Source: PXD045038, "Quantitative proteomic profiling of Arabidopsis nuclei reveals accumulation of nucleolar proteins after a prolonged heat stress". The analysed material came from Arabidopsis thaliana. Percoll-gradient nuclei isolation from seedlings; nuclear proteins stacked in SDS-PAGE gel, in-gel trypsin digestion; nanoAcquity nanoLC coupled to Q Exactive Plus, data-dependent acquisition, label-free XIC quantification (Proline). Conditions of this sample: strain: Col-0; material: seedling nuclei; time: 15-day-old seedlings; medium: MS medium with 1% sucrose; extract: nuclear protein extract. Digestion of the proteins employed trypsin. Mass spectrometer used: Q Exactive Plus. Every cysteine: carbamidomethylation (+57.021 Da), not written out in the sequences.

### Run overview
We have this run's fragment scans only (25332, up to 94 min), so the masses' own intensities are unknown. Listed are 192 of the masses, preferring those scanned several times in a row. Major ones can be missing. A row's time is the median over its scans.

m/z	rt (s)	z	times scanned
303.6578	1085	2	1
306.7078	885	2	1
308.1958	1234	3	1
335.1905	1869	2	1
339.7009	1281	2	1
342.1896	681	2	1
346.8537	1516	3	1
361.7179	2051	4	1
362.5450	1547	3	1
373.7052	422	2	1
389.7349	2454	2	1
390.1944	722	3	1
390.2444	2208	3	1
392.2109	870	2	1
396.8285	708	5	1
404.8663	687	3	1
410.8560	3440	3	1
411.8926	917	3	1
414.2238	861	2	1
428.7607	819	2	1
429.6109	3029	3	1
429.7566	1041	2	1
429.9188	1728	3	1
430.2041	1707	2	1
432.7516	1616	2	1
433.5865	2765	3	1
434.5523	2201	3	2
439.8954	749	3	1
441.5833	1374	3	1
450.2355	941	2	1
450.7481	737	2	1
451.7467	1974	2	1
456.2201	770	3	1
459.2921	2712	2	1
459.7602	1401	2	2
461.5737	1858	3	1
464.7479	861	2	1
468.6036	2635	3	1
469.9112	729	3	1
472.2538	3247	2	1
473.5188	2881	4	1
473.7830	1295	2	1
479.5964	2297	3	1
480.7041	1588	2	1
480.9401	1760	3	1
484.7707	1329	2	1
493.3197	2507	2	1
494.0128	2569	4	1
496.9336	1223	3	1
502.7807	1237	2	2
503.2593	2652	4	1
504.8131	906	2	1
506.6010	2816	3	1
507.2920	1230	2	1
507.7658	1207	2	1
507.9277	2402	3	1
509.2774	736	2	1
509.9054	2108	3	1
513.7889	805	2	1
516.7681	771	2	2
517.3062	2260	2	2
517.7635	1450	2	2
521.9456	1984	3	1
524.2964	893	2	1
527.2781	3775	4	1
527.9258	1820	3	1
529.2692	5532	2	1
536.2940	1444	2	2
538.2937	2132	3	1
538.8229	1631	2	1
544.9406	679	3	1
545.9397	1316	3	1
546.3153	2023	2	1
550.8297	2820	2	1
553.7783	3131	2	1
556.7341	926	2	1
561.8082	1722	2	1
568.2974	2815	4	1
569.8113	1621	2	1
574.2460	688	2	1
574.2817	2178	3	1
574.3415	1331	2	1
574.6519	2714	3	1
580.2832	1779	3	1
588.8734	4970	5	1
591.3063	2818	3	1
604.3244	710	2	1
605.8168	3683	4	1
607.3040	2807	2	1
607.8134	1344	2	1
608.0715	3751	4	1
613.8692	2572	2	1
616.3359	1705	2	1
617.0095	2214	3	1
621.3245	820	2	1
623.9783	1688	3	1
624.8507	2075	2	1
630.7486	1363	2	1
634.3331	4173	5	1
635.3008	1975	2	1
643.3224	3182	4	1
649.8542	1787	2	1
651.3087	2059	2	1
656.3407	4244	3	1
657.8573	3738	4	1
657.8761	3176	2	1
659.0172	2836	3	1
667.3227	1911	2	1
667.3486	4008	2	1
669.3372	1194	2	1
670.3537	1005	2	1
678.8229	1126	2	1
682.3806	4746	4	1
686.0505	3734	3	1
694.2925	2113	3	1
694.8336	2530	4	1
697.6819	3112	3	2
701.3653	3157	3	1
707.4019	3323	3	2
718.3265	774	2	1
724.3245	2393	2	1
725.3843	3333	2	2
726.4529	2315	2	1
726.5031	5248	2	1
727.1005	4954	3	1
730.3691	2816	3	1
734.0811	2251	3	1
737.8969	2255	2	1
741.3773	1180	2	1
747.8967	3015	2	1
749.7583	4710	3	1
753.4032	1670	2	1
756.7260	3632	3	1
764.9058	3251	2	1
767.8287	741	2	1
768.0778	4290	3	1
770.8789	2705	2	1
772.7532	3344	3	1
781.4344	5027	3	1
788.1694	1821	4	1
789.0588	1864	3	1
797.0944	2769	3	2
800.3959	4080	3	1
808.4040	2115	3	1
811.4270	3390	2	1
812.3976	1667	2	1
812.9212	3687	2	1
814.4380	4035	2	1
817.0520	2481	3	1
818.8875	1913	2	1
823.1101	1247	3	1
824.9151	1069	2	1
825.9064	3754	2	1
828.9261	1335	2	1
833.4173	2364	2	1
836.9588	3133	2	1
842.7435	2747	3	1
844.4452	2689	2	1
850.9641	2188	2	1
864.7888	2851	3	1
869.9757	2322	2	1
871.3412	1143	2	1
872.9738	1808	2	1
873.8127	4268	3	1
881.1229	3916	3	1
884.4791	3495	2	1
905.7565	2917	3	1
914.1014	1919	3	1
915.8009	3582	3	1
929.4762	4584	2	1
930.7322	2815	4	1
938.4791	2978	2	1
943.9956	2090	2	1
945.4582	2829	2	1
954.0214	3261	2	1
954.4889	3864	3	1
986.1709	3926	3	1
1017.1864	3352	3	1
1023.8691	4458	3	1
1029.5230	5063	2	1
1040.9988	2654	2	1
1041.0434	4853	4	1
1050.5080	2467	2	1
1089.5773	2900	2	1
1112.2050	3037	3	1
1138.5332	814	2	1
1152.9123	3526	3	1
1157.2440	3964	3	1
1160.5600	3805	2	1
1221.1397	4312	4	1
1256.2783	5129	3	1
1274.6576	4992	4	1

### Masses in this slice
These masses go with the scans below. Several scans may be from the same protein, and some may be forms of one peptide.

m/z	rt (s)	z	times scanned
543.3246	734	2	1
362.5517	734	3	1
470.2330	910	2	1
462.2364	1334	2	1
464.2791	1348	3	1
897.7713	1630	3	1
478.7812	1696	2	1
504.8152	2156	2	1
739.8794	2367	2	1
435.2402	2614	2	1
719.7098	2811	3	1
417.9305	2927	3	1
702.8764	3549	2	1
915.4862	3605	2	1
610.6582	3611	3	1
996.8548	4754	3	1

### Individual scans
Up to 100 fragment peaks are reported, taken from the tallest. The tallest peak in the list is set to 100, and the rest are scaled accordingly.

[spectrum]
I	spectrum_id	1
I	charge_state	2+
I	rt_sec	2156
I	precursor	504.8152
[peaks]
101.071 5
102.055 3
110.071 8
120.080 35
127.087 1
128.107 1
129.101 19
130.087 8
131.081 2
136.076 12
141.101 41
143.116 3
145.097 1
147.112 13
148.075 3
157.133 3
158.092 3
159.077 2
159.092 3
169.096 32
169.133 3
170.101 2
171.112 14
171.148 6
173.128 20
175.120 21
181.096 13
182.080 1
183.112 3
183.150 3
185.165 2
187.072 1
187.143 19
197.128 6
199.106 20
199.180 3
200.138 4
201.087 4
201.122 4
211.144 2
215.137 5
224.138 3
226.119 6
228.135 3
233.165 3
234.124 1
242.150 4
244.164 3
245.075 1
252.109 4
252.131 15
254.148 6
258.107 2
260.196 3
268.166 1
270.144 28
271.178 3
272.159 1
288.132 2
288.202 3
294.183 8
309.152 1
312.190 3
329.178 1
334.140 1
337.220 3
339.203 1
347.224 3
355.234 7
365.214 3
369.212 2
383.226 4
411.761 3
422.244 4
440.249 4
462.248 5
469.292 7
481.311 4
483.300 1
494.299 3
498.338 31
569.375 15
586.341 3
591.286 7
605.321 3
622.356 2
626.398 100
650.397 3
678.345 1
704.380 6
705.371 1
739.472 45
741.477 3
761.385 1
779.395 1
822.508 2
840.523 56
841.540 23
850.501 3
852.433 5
Potential peptides:
* APTLGAPLLR (0.99)
Annotation: 141.101 is a2; 143.116 is internal-LG-CO; 158.092 is y1-NH3; 169.096 is b2; 170.101 is b2 M+1; 171.112 is internal-LG; 175.120 is y1; 181.096 is internal-PT-H2O; 183.150 is internal-PL-CO; 187.143 is internal-TL-CO; 197.128 is internal-TL-H2O; 199.106 is internal-PT; 211.144 is internal-PL; 215.137 is internal-TL; 226.119 is internal-GAP; 242.150 is a3; 252.131 is b3-H2O; 254.148 is internal-TLG-H2O; 270.144 is b3; 271.178 is y2-NH3; 272.159 is internal-TLG; 288.202 is y2; 312.190 is internal-PTL; 339.203 is internal-LGAP; 355.234 is a4; 365.214 is b4-H2O; 369.212 is internal-PTLG; 383.226 is b4; 411.761 is y8-H2O++; 422.244 is b5-H2O; 440.249 is b5; 469.292 is y9++; 481.311 is y4-NH3; 498.338 is y4; 569.375 is y5; 626.398 is y6; 739.472 is y7; 822.508 is y8-H2O; 840.523 is y8

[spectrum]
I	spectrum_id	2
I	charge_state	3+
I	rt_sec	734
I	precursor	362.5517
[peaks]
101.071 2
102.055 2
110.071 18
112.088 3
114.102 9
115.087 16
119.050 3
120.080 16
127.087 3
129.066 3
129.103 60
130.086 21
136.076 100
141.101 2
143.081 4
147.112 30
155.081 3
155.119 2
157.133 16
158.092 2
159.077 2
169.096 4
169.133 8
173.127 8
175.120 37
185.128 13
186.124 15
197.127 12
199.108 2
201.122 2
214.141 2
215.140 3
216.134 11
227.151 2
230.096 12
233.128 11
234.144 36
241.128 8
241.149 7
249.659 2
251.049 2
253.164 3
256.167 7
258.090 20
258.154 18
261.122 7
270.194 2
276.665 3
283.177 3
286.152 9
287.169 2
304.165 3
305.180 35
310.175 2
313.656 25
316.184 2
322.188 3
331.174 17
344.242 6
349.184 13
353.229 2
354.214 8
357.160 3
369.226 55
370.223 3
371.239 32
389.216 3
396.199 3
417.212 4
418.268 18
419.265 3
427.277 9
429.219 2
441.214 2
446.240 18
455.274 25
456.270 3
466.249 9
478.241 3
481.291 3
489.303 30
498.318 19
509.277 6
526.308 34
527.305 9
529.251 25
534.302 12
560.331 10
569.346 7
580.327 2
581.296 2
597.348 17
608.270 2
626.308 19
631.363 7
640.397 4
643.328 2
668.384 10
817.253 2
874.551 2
Potential peptides:
* LRGQAAALASK (0.99)
Annotation: 101.071 is imm. Q; 112.088 is imm. R-NH3; 127.087 is b2-NH3++; 129.103 is y1-H2O; 130.086 is y1-NH3; 147.112 is y1; 201.122 is y4-NH3++; 216.134 is y2-H2O; 234.144 is y2; 253.164 is b2-NH3; 256.167 is internal-AAL; 270.194 is b2; 287.169 is y3-H2O; 305.180 is y3; 418.268 is y4; 427.277 is a4; 455.274 is b4; 489.303 is y5; 498.318 is a5; 509.277 is b5-NH3; 526.308 is b5; 560.331 is y6; 580.327 is b6-NH3; 597.348 is b6; 668.384 is b7

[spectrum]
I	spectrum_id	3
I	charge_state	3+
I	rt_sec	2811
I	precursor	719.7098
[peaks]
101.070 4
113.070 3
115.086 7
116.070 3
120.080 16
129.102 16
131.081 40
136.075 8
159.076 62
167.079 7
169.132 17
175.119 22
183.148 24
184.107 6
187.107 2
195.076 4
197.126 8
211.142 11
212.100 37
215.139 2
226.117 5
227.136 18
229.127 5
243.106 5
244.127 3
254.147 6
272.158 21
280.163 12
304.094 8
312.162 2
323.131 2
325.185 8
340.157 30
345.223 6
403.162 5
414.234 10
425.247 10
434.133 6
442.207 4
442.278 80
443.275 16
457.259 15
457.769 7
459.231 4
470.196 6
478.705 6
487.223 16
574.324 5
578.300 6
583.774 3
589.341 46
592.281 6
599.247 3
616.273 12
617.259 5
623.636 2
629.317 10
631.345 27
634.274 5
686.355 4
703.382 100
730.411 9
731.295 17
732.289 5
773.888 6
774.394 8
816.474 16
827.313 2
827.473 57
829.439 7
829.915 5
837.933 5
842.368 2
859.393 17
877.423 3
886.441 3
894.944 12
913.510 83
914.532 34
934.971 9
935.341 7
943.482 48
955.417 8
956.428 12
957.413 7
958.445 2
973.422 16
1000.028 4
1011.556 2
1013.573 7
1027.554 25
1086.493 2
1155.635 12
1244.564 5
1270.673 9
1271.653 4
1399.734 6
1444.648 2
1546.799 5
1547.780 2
Potential peptides:
* SALPNQFEDKNPLNFPGLR (0.99)
Annotation: 101.070 is imm. Q; 120.080 is imm. F; 131.081 is a2; 159.076 is b2; 175.119 is y1; 183.148 is internal-LP-CO; 184.107 is internal-PN-CO; 211.142 is internal-LP; 212.100 is internal-PN; 243.106 is internal-NQ; 244.127 is internal-DK; 254.147 is b3-H2O; 272.158 is b3; 325.185 is internal-LPN; 345.223 is y3; 425.247 is y4-NH3; 442.278 is y4; 457.259 is y8++; 589.341 is y5; 616.273 is internal-PNQFE; 629.317 is y16+++; 686.355 is y6-NH3; 703.382 is y6; 731.295 is internal-PNQFED; 816.474 is y7; 837.933 is y14++; 886.441 is y15-NH3++; 894.944 is y15++; 913.510 is y8; 934.971 is y16-NH3++; 943.482 is y16++; 1000.028 is y17++; 1027.554 is y9; 1270.673 is y11; 1399.734 is y12; 1546.799 is y13

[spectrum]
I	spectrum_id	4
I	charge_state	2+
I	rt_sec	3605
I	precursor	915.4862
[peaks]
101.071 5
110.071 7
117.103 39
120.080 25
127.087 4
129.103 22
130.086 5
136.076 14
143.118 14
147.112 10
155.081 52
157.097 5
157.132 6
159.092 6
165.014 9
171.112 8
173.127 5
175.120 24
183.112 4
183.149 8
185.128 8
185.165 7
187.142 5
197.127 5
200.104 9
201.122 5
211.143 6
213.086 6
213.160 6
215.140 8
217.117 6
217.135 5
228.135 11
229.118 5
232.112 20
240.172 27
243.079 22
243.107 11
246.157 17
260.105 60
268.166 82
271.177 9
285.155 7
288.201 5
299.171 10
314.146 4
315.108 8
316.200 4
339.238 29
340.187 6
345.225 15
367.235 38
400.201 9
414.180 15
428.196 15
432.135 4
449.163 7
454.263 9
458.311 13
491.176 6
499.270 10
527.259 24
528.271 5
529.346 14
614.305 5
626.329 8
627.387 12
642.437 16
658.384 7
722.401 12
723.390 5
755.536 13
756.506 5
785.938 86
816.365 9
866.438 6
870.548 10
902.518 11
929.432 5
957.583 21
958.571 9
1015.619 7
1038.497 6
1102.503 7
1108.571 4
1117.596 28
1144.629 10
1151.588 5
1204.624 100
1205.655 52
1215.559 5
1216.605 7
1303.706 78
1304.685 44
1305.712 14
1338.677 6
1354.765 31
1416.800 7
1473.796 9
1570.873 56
Potential peptides:
* VCPGIVSCSDILALVAR (0.99)
Annotation: 175.120 is y1; 232.112 is a2; 246.157 is y2; 260.105 is b2; 268.166 is internal-PGI; 345.225 is y3; 367.235 is internal-PGIV; 414.180 is b4; 428.196 is internal-CPGI; 458.311 is y4; 499.270 is a5; 527.259 is b5; 529.346 is y5; 626.329 is b6; 642.437 is y6; 785.938 is y15++; 870.548 is y8; 957.583 is y9; 1117.596 is y10; 1204.624 is y11; 1303.706 is y12; 1416.800 is y13; 1473.796 is y14; 1570.873 is y15

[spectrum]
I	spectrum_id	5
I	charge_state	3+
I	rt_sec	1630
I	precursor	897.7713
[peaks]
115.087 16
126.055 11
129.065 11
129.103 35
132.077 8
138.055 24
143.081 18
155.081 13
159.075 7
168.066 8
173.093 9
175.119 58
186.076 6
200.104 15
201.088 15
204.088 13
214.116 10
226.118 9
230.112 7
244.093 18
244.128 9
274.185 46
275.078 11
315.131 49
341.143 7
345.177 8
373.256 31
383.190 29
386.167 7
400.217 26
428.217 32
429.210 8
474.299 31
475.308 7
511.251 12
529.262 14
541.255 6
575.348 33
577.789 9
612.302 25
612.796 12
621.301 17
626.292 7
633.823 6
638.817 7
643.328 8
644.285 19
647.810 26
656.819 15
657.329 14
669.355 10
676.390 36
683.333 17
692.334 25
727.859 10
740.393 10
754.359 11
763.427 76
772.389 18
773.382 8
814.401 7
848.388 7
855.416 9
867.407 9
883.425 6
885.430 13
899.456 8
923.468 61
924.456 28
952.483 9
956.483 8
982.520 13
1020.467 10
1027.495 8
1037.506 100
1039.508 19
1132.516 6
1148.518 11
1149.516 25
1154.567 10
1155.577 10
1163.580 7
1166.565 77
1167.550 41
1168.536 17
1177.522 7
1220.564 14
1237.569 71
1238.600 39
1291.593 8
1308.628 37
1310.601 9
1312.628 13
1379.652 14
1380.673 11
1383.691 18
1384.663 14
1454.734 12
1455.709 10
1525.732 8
Potential peptides:
* AGADLTDKPLGDSAAAAENCSTTTVVR (0.99)
Annotation: 115.087 is internal-AA-CO; 129.065 is b2; 143.081 is internal-AA; 159.075 is internal-SA; 173.093 is internal-AE-CO; 175.119 is y1; 200.104 is b3; 201.088 is internal-AE; 214.116 is internal-AAA; 230.112 is internal-SAA; 244.093 is internal-EN; 244.128 is internal-DK; 274.185 is y2; 275.078 is internal-NC; 315.131 is b4; 345.177 is internal-TDK; 373.256 is y3; 383.190 is internal-PLGD; 386.167 is internal-AAEN; 400.217 is a5; 428.217 is b5; 474.299 is y4; 511.251 is b6-H2O; 529.262 is b6; 575.348 is y5; 577.789 is b12++; 612.302 is b13-H2O++; 612.796 is b13-NH3++; 621.301 is b13++; 644.285 is b7; 647.810 is b14-H2O++; 656.819 is b14++; 676.390 is y6; 683.333 is b15-H2O++; 692.334 is b15++; 727.859 is b16++; 754.359 is b8-H2O; 763.427 is y7; 772.389 is b8; 923.468 is y8; 982.520 is b10; 1020.467 is y9-NH3; 1037.506 is y9; 1148.518 is y10-H2O; 1149.516 is y10-NH3; 1154.567 is b12; 1155.577 is b12 M+1; 1166.565 is y10; 1220.564 is y11-NH3; 1237.569 is y11; 1291.593 is y12-NH3; 1308.628 is y12; 1312.628 is b14; 1379.652 is y13; 1383.691 is b15; 1454.734 is b16; 1525.732 is b17

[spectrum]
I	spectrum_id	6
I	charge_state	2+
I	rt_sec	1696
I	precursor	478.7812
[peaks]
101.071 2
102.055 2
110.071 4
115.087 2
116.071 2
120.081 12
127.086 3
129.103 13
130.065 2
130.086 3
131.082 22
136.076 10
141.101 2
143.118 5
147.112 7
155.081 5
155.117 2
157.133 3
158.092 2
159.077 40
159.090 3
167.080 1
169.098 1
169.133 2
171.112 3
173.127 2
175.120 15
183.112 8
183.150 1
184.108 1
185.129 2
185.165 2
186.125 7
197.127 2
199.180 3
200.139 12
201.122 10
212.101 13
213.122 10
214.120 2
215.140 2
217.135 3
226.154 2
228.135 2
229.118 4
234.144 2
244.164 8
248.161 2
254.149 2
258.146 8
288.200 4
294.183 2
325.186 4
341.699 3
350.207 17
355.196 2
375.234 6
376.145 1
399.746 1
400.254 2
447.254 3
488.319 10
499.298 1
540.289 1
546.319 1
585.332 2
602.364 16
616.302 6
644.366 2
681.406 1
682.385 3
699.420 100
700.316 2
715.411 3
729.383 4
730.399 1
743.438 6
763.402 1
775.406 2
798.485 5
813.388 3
Potential peptides:
* SAVPNLSLR (0.99)
Annotation: 131.082 is a2; 143.118 is internal-AV-CO; 158.092 is y1-NH3; 159.077 is b2; 169.133 is internal-VP-CO; 171.112 is internal-AV; 173.127 is internal-LS-CO; 175.120 is y1; 183.112 is internal-LS-H2O; 184.108 is internal-PN-CO; 197.127 is internal-VP; 200.139 is internal-NL-CO; 201.122 is internal-LS; 212.101 is internal-PN; 228.135 is internal-NL; 258.146 is b3; 288.200 is y2; 325.186 is internal-PNL; 341.699 is y6-NH3++; 350.207 is y6++; 355.196 is b4; 375.234 is y3; 399.746 is y7++; 488.319 is y4; 585.332 is y5-NH3; 602.364 is y5; 681.406 is y6-H2O; 682.385 is y6-NH3; 699.420 is y6; 798.485 is y7

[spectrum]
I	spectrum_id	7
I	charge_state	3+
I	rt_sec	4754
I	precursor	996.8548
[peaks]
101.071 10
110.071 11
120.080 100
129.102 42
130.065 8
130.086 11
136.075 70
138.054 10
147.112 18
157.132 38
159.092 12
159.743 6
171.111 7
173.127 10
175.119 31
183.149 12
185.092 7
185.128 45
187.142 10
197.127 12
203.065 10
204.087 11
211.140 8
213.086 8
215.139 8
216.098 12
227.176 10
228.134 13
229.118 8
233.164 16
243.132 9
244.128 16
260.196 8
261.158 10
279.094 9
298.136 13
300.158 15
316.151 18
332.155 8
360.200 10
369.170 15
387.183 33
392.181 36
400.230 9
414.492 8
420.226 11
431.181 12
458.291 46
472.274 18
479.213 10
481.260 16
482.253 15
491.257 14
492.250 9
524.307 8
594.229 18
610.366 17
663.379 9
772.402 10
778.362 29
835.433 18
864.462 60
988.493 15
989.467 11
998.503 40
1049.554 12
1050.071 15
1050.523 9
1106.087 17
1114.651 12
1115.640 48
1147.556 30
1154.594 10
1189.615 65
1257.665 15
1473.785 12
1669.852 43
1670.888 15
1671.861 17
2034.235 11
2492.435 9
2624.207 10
Potential peptides:
* LADSLDYIIDTVPVFHPLDPYLACLK (0.99)
Annotation: 110.071 is imm. H; 120.080 is imm. F; 129.102 is y1-H2O; 130.086 is y1-NH3; 136.075 is imm. Y; 147.112 is y1; 157.132 is a2; 185.092 is internal-DP-CO; 185.128 is b2; 197.127 is internal-VP; 203.065 is internal-DS; 213.086 is internal-DP; 227.176 is internal-II; 229.118 is internal-LD; 260.196 is y2; 279.094 is internal-DY; 298.136 is internal-DSL-H2O; 300.158 is b3; 316.151 is internal-DSL; 369.170 is b4-H2O; 387.183 is b4; 392.181 is internal-LDY; 420.226 is y3; 479.213 is internal-SLDY; 482.253 is b5-H2O; 491.257 is y4; 778.362 is b7; 835.433 is y14++; 864.462 is y7; 1049.554 is y18++; 1106.087 is y19++; 1189.615 is y10; 1473.785 is y12; 1669.852 is y14

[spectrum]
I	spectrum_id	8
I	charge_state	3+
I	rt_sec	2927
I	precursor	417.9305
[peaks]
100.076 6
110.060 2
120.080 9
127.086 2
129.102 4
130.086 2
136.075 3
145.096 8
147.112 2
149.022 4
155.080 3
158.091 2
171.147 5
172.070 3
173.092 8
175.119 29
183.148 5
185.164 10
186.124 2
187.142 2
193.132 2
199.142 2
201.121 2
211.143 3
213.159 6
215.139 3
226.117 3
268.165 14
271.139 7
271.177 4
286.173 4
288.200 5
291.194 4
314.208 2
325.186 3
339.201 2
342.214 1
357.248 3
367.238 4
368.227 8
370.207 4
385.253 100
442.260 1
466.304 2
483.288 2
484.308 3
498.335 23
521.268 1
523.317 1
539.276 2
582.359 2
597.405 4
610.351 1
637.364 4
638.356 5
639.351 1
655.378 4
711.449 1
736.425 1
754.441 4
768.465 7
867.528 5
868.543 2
Potential peptides:
* ATLVVGNVLPLR (0.99)
Annotation: 145.096 is a2; 155.080 is b2-H2O; 158.091 is y1-NH3; 171.147 is internal-VV-CO; 172.070 is internal-GN; 173.092 is b2; 175.119 is y1; 183.148 is internal-LP-CO; 185.164 is internal-LV-CO; 187.142 is internal-TL-CO; 193.132 is y3++; 199.142 is internal-VV; 211.143 is internal-LP; 213.159 is internal-LV; 215.139 is internal-TL; 268.165 is b3-H2O; 271.139 is internal-VGN; 271.177 is y2-NH3; 286.173 is b3; 288.200 is y2; 314.208 is internal-TLV; 367.238 is b4-H2O; 368.227 is y3-NH3; 370.207 is internal-VVGN; 385.253 is y3; 466.304 is b5-H2O; 484.308 is b5; 498.335 is y4; 523.317 is b6-H2O; 582.359 is y11-NH3++; 597.405 is y5; 637.364 is b7-H2O; 638.356 is b7-NH3; 655.378 is b7; 711.449 is y6; 736.425 is b8-H2O; 754.441 is b8; 768.465 is y7; 867.528 is b9

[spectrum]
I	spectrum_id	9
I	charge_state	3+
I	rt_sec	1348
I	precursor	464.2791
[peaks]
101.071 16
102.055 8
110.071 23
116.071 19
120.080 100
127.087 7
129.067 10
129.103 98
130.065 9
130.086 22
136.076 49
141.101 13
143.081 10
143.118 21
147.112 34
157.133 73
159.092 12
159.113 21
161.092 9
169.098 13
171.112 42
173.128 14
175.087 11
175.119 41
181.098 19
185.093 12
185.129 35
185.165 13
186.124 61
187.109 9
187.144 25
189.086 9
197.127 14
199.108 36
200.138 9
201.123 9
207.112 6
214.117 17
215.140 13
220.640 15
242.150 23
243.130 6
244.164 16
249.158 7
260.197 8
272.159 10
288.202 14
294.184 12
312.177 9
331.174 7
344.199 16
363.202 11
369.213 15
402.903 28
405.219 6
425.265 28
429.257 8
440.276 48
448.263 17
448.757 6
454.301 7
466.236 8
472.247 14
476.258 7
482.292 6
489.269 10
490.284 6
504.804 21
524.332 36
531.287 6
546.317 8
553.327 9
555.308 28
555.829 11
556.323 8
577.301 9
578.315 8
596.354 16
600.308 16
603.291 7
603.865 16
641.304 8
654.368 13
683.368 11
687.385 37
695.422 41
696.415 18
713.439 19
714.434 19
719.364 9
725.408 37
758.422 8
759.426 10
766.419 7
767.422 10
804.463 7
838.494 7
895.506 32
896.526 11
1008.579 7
Potential peptides:
* IGITLPAATQLHR (0.90)
Annotation: 101.071 is imm. Q; 110.071 is imm. H; 143.118 is a2; 171.112 is b2; 175.119 is y1; 312.177 is y2; 363.202 is y6++; 425.265 is y3; 553.327 is y4; 654.368 is y5; 725.408 is y6; 838.494 is b9

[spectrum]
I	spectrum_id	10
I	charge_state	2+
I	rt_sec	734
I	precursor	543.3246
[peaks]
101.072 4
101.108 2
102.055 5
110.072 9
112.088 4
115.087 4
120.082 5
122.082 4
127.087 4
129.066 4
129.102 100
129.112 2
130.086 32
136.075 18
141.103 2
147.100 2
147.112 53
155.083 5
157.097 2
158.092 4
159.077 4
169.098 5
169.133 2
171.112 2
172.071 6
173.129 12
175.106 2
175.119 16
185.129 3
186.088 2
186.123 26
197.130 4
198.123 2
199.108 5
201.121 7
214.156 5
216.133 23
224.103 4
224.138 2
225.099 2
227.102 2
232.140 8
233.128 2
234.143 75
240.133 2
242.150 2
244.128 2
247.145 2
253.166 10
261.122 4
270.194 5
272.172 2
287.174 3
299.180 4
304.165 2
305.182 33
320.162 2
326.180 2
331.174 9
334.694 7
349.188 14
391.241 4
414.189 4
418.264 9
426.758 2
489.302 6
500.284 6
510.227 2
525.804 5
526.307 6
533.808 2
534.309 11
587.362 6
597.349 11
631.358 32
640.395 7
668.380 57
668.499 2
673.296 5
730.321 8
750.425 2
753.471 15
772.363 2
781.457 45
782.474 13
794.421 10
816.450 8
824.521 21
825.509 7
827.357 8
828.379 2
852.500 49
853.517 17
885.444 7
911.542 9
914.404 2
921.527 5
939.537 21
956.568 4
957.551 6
Same neutral mass as scan 2, at another charge and at about the same time. Recurring here: scan 2's b5, b6, b7, y1, y2, y3, y4 and y5.
Potential peptides:
* LRGQAAALASK (0.99)
Annotation: 101.072 is imm. Q; 101.108 is imm. K; 112.088 is imm. R-NH3; 129.102 is y1-H2O; 129.112 is imm. R; 130.086 is y1-NH3; 147.112 is y1; 158.092 is internal-GQ-CO; 159.077 is internal-AS; 185.129 is internal-AL; 186.088 is internal-GQ; 216.133 is y2-H2O; 234.143 is y2; 253.166 is b2-NH3; 270.194 is b2; 287.174 is y3-H2O; 299.180 is b6++; 305.182 is y3; 326.180 is b7-NH3++; 334.694 is b7++; 391.241 is b8++; 418.264 is y4; 426.758 is b9++; 489.302 is y5; 526.307 is b5; 534.309 is precursor-H2O++; 597.349 is b6; 668.380 is b7; 753.471 is a8; 781.457 is b8; 816.450 is y9; 852.500 is b9; 911.542 is a10; 921.527 is b10-H2O; 939.537 is b10

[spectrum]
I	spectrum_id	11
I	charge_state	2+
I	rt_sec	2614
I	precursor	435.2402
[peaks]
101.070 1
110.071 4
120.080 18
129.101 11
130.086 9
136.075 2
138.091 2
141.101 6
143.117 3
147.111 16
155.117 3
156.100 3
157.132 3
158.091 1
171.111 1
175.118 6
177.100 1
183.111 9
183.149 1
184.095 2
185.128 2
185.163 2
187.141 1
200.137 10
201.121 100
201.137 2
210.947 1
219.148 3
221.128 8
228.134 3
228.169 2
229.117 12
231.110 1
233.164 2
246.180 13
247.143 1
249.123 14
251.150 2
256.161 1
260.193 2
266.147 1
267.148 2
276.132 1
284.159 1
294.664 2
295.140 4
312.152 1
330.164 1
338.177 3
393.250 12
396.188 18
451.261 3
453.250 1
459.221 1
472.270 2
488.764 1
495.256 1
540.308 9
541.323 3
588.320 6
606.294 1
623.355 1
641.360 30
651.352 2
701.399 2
Potential peptides: none found

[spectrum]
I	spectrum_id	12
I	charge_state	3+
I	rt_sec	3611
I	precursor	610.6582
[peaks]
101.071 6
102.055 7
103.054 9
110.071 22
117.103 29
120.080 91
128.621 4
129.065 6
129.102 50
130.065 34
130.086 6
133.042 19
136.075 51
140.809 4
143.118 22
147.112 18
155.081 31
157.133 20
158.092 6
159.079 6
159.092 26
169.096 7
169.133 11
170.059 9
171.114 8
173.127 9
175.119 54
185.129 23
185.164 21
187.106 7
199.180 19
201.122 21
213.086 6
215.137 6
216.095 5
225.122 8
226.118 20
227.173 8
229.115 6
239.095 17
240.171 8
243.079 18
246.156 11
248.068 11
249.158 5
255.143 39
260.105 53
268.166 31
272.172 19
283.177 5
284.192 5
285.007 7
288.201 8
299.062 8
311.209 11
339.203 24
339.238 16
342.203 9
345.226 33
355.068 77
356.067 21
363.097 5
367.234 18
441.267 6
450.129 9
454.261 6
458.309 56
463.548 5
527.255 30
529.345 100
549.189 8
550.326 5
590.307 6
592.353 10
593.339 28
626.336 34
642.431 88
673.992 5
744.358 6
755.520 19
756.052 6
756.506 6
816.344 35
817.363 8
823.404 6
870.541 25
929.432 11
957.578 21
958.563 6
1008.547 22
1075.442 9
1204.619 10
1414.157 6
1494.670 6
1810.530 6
The same neutral mass as scan 4, at another charge and at about the same time. Shared peaks include that scan's y2, y3, y4, y5, y6, y8, y9 and y11.
Potential peptides:
* VCPGIVSCSDILALVAR (0.99)
Annotation: 133.042 is imm. C(cam); 158.092 is y1-NH3; 175.119 is y1; 246.156 is y2; 260.105 is b2; 268.166 is internal-PGI; 342.203 is internal-DIL; 345.226 is y3; 363.097 is internal-CSD; 367.234 is internal-PGIV; 450.129 is internal-SCSD; 458.309 is y4; 527.255 is b5; 529.345 is y5; 626.336 is b6; 642.431 is y6; 755.520 is y7; 870.541 is y8; 957.578 is y9; 1075.442 is b10; 1204.619 is y11

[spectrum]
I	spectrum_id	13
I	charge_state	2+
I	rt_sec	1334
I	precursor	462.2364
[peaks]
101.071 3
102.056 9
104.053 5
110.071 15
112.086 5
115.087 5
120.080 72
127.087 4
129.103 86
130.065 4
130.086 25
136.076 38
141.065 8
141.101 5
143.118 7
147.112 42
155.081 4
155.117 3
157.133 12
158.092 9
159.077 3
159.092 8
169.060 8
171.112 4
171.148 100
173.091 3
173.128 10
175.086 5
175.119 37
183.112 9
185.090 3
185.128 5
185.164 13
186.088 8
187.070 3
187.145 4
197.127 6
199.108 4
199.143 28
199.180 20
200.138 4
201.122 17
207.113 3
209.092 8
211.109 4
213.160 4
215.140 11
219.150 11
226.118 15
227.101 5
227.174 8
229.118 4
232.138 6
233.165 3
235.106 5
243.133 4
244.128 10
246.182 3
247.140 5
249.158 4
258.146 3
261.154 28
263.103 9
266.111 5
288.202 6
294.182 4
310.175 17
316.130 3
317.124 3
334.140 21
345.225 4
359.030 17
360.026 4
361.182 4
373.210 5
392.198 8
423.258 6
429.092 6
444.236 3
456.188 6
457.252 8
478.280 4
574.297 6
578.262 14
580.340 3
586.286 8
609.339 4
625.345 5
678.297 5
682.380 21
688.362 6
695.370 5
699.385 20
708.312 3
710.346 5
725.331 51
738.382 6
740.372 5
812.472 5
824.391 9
Potential peptides:
* VVFDAMNK (0.98)
Annotation: 104.053 is imm. M; 120.080 is imm. F; 129.103 is y1-H2O; 130.086 is y1-NH3; 147.112 is y1; 171.148 is a2; 199.143 is b2; 244.128 is y2-NH3; 261.154 is y2; 317.124 is internal-AMN; 334.140 is internal-FDA; 392.198 is y3; 578.262 is y5; 708.312 is y6-NH3; 725.331 is y6; 824.391 is y7

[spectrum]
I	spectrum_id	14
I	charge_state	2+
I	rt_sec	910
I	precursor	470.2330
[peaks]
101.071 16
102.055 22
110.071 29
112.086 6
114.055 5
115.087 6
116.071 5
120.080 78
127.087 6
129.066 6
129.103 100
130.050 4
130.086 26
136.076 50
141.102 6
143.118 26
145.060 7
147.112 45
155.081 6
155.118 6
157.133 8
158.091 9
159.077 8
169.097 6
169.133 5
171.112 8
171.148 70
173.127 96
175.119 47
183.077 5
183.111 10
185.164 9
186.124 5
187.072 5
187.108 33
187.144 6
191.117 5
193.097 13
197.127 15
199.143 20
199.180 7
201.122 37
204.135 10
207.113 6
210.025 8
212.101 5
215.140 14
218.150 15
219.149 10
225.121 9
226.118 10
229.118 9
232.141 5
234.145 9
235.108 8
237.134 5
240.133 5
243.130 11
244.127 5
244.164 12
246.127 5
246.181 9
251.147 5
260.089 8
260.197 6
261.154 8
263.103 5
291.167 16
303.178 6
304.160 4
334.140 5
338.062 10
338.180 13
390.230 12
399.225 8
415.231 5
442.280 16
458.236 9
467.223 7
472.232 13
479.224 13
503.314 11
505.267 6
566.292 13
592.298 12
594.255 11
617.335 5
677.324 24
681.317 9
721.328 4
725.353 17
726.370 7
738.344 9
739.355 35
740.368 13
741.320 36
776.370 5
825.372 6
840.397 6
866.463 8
Against scan 13, the neutral mass is about 15.99 Da heavier. Recurring here: that scan's b2, y1 and y2. Moved by the same mass: scan 13's y5 to 594.255, y6 to 741.320, y7 to 840.397.
Potential peptides:
* VVFDAM(ox)NK (0.99)
Annotation: 120.080 is imm. F; 129.103 is y1-H2O; 130.086 is y1-NH3; 147.112 is y1; 171.148 is a2; 199.143 is b2; 244.127 is y2-NH3; 261.154 is y2; 334.140 is internal-FDA; 415.231 is y4-CH4SO; 479.224 is y4; 594.255 is y5; 677.324 is y6-CH4SO; 741.320 is y6; 840.397 is y7

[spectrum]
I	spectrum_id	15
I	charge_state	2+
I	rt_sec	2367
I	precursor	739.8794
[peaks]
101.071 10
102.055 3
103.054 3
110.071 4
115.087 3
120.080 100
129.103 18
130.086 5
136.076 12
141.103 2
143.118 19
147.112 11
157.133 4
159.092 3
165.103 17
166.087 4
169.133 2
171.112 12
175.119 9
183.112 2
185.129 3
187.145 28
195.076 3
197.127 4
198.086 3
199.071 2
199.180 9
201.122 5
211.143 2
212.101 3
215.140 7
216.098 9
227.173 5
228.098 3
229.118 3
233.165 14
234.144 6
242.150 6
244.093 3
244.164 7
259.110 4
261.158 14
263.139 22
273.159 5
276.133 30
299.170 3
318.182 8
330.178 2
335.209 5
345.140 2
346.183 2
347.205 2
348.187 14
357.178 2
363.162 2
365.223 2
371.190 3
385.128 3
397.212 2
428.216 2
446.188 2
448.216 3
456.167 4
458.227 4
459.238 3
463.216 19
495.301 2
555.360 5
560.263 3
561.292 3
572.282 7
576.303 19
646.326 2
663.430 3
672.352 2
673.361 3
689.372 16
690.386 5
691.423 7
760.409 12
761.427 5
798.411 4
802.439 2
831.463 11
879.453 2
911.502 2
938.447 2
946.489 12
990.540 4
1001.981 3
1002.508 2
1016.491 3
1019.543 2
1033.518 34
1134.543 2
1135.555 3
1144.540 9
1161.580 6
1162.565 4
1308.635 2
Potential peptides:
* GLFQSDAALLDNSK (0.99)
Annotation: 101.071 is imm. Q; 120.080 is imm. F; 129.103 is y1-H2O; 130.086 is y1-NH3; 143.118 is a2; 147.112 is y1; 157.133 is internal-AL-CO; 171.112 is b2; 185.129 is internal-AL; 198.086 is internal-QS-H2O; 199.180 is internal-LL-CO; 201.122 is internal-LD-CO; 216.098 is internal-QS; 227.173 is internal-LL; 229.118 is internal-LD; 233.165 is internal-LF-CO; 234.144 is y2; 261.158 is internal-LF; 276.133 is internal-FQ; 318.182 is b3; 330.178 is y3-H2O; 345.140 is internal-SDAA; 348.187 is y3; 371.190 is internal-DAAL; 446.188 is y4-NH3; 463.216 is y4; 572.282 is y11-H2O++; 576.303 is y5; 672.352 is y6-NH3; 689.372 is y6; 760.409 is y7; 831.463 is y8; 946.489 is y9; 1016.491 is y10-NH3; 1033.518 is y10; 1144.540 is y11-NH3; 1161.580 is y11; 1308.635 is y12

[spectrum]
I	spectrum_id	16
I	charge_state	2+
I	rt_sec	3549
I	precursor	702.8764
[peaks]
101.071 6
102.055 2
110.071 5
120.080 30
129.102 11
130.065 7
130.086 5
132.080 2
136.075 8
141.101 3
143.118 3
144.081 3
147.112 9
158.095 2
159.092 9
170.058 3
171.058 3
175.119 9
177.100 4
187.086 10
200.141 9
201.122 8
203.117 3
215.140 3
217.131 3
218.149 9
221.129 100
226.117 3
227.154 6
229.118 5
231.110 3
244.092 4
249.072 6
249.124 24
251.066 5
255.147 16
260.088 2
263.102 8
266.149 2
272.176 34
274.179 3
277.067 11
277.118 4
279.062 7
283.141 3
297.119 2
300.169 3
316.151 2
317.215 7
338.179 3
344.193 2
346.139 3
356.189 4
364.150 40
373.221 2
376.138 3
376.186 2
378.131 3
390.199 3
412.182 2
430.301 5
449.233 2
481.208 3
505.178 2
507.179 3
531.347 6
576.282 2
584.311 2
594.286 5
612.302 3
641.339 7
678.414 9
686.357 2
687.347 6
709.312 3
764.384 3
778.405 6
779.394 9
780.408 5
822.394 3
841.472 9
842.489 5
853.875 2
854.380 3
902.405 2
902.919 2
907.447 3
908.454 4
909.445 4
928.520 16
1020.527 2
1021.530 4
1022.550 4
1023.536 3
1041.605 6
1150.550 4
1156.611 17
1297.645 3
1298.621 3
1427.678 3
Potential peptides:
* TFDLSYFTLVAK (0.99)
Annotation: 120.080 is imm. F; 129.102 is y1-H2O; 130.086 is y1-NH3; 136.075 is imm. Y; 147.112 is y1; 201.122 is y2-NH3; 215.140 is internal-TL; 218.149 is y2; 221.129 is a2; 229.118 is internal-DL; 231.110 is b2-H2O; 249.124 is b2; 263.102 is internal-FD; 316.151 is internal-DLS; 317.215 is y3; 346.139 is b3-H2O; 364.150 is b3; 376.186 is internal-FDL; 412.182 is internal-YFT; 430.301 is y4; 531.347 is y5; 678.414 is y6; 709.312 is b6-H2O; 841.472 is y7; 928.520 is y8; 1041.605 is y9; 1156.611 is y10

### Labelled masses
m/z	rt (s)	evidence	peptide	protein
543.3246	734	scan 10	LRGQAAALASK	RPL8C
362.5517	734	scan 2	LRGQAAALASK	RPL8C
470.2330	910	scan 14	VVFDAM(ox)NK	PER27
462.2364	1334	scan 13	VVFDAMNK	PER27
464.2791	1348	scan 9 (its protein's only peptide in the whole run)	IGITLPAATQLHR	F-box domain-containing protein (A0A654FGV8) (rests on one peptide)
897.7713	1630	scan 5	AGADLTDKPLGDSAAAAENCSTTTVVR	Mal d 1-associated protein (Q9SJ60)
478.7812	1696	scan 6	SAVPNLSLR	PER27
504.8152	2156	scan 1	APTLGAPLLR	PER27
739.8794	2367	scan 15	GLFQSDAALLDNSK	PER27
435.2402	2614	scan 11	no label	-
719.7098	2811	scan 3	SALPNQFEDKNPLNFPGLR	Mal d 1-associated protein (Q9SJ60)
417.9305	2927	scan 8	ATLVVGNVLPLR	RPL8C (or a close relative)
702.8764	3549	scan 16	TFDLSYFTLVAK	PER27
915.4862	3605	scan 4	VCPGIVSCSDILALVAR	PER27
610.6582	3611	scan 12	VCPGIVSCSDILALVAR	PER27
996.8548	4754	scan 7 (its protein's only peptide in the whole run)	LADSLDYIIDTVPVFHPLDPYLACLK	CAD4 (rests on one peptide)

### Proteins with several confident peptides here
- Scans 1, 4, 6, 12, 13, 14, 15 and 16: 6 peptides of Peroxidase 27 (PER27, Q43735). These scans cover residues 45-62, 89-97, 112-128, 246-257 and 260-273 of its 321 residues.
- Scans 2, 8 and 10: 2 peptides of Large ribosomal subunit protein uL2x (RPL8C, Q42064). These scans cover residues 94-105 and 246-256 of its 258 residues. 1 of the peptides could also come from a close relative.
- Scans 3 and 5: 2 peptides of Mal d 1-associated protein (At2g35900, Q9SJ60). These scans cover residues 14-40 and 94-112 of its 192 residues.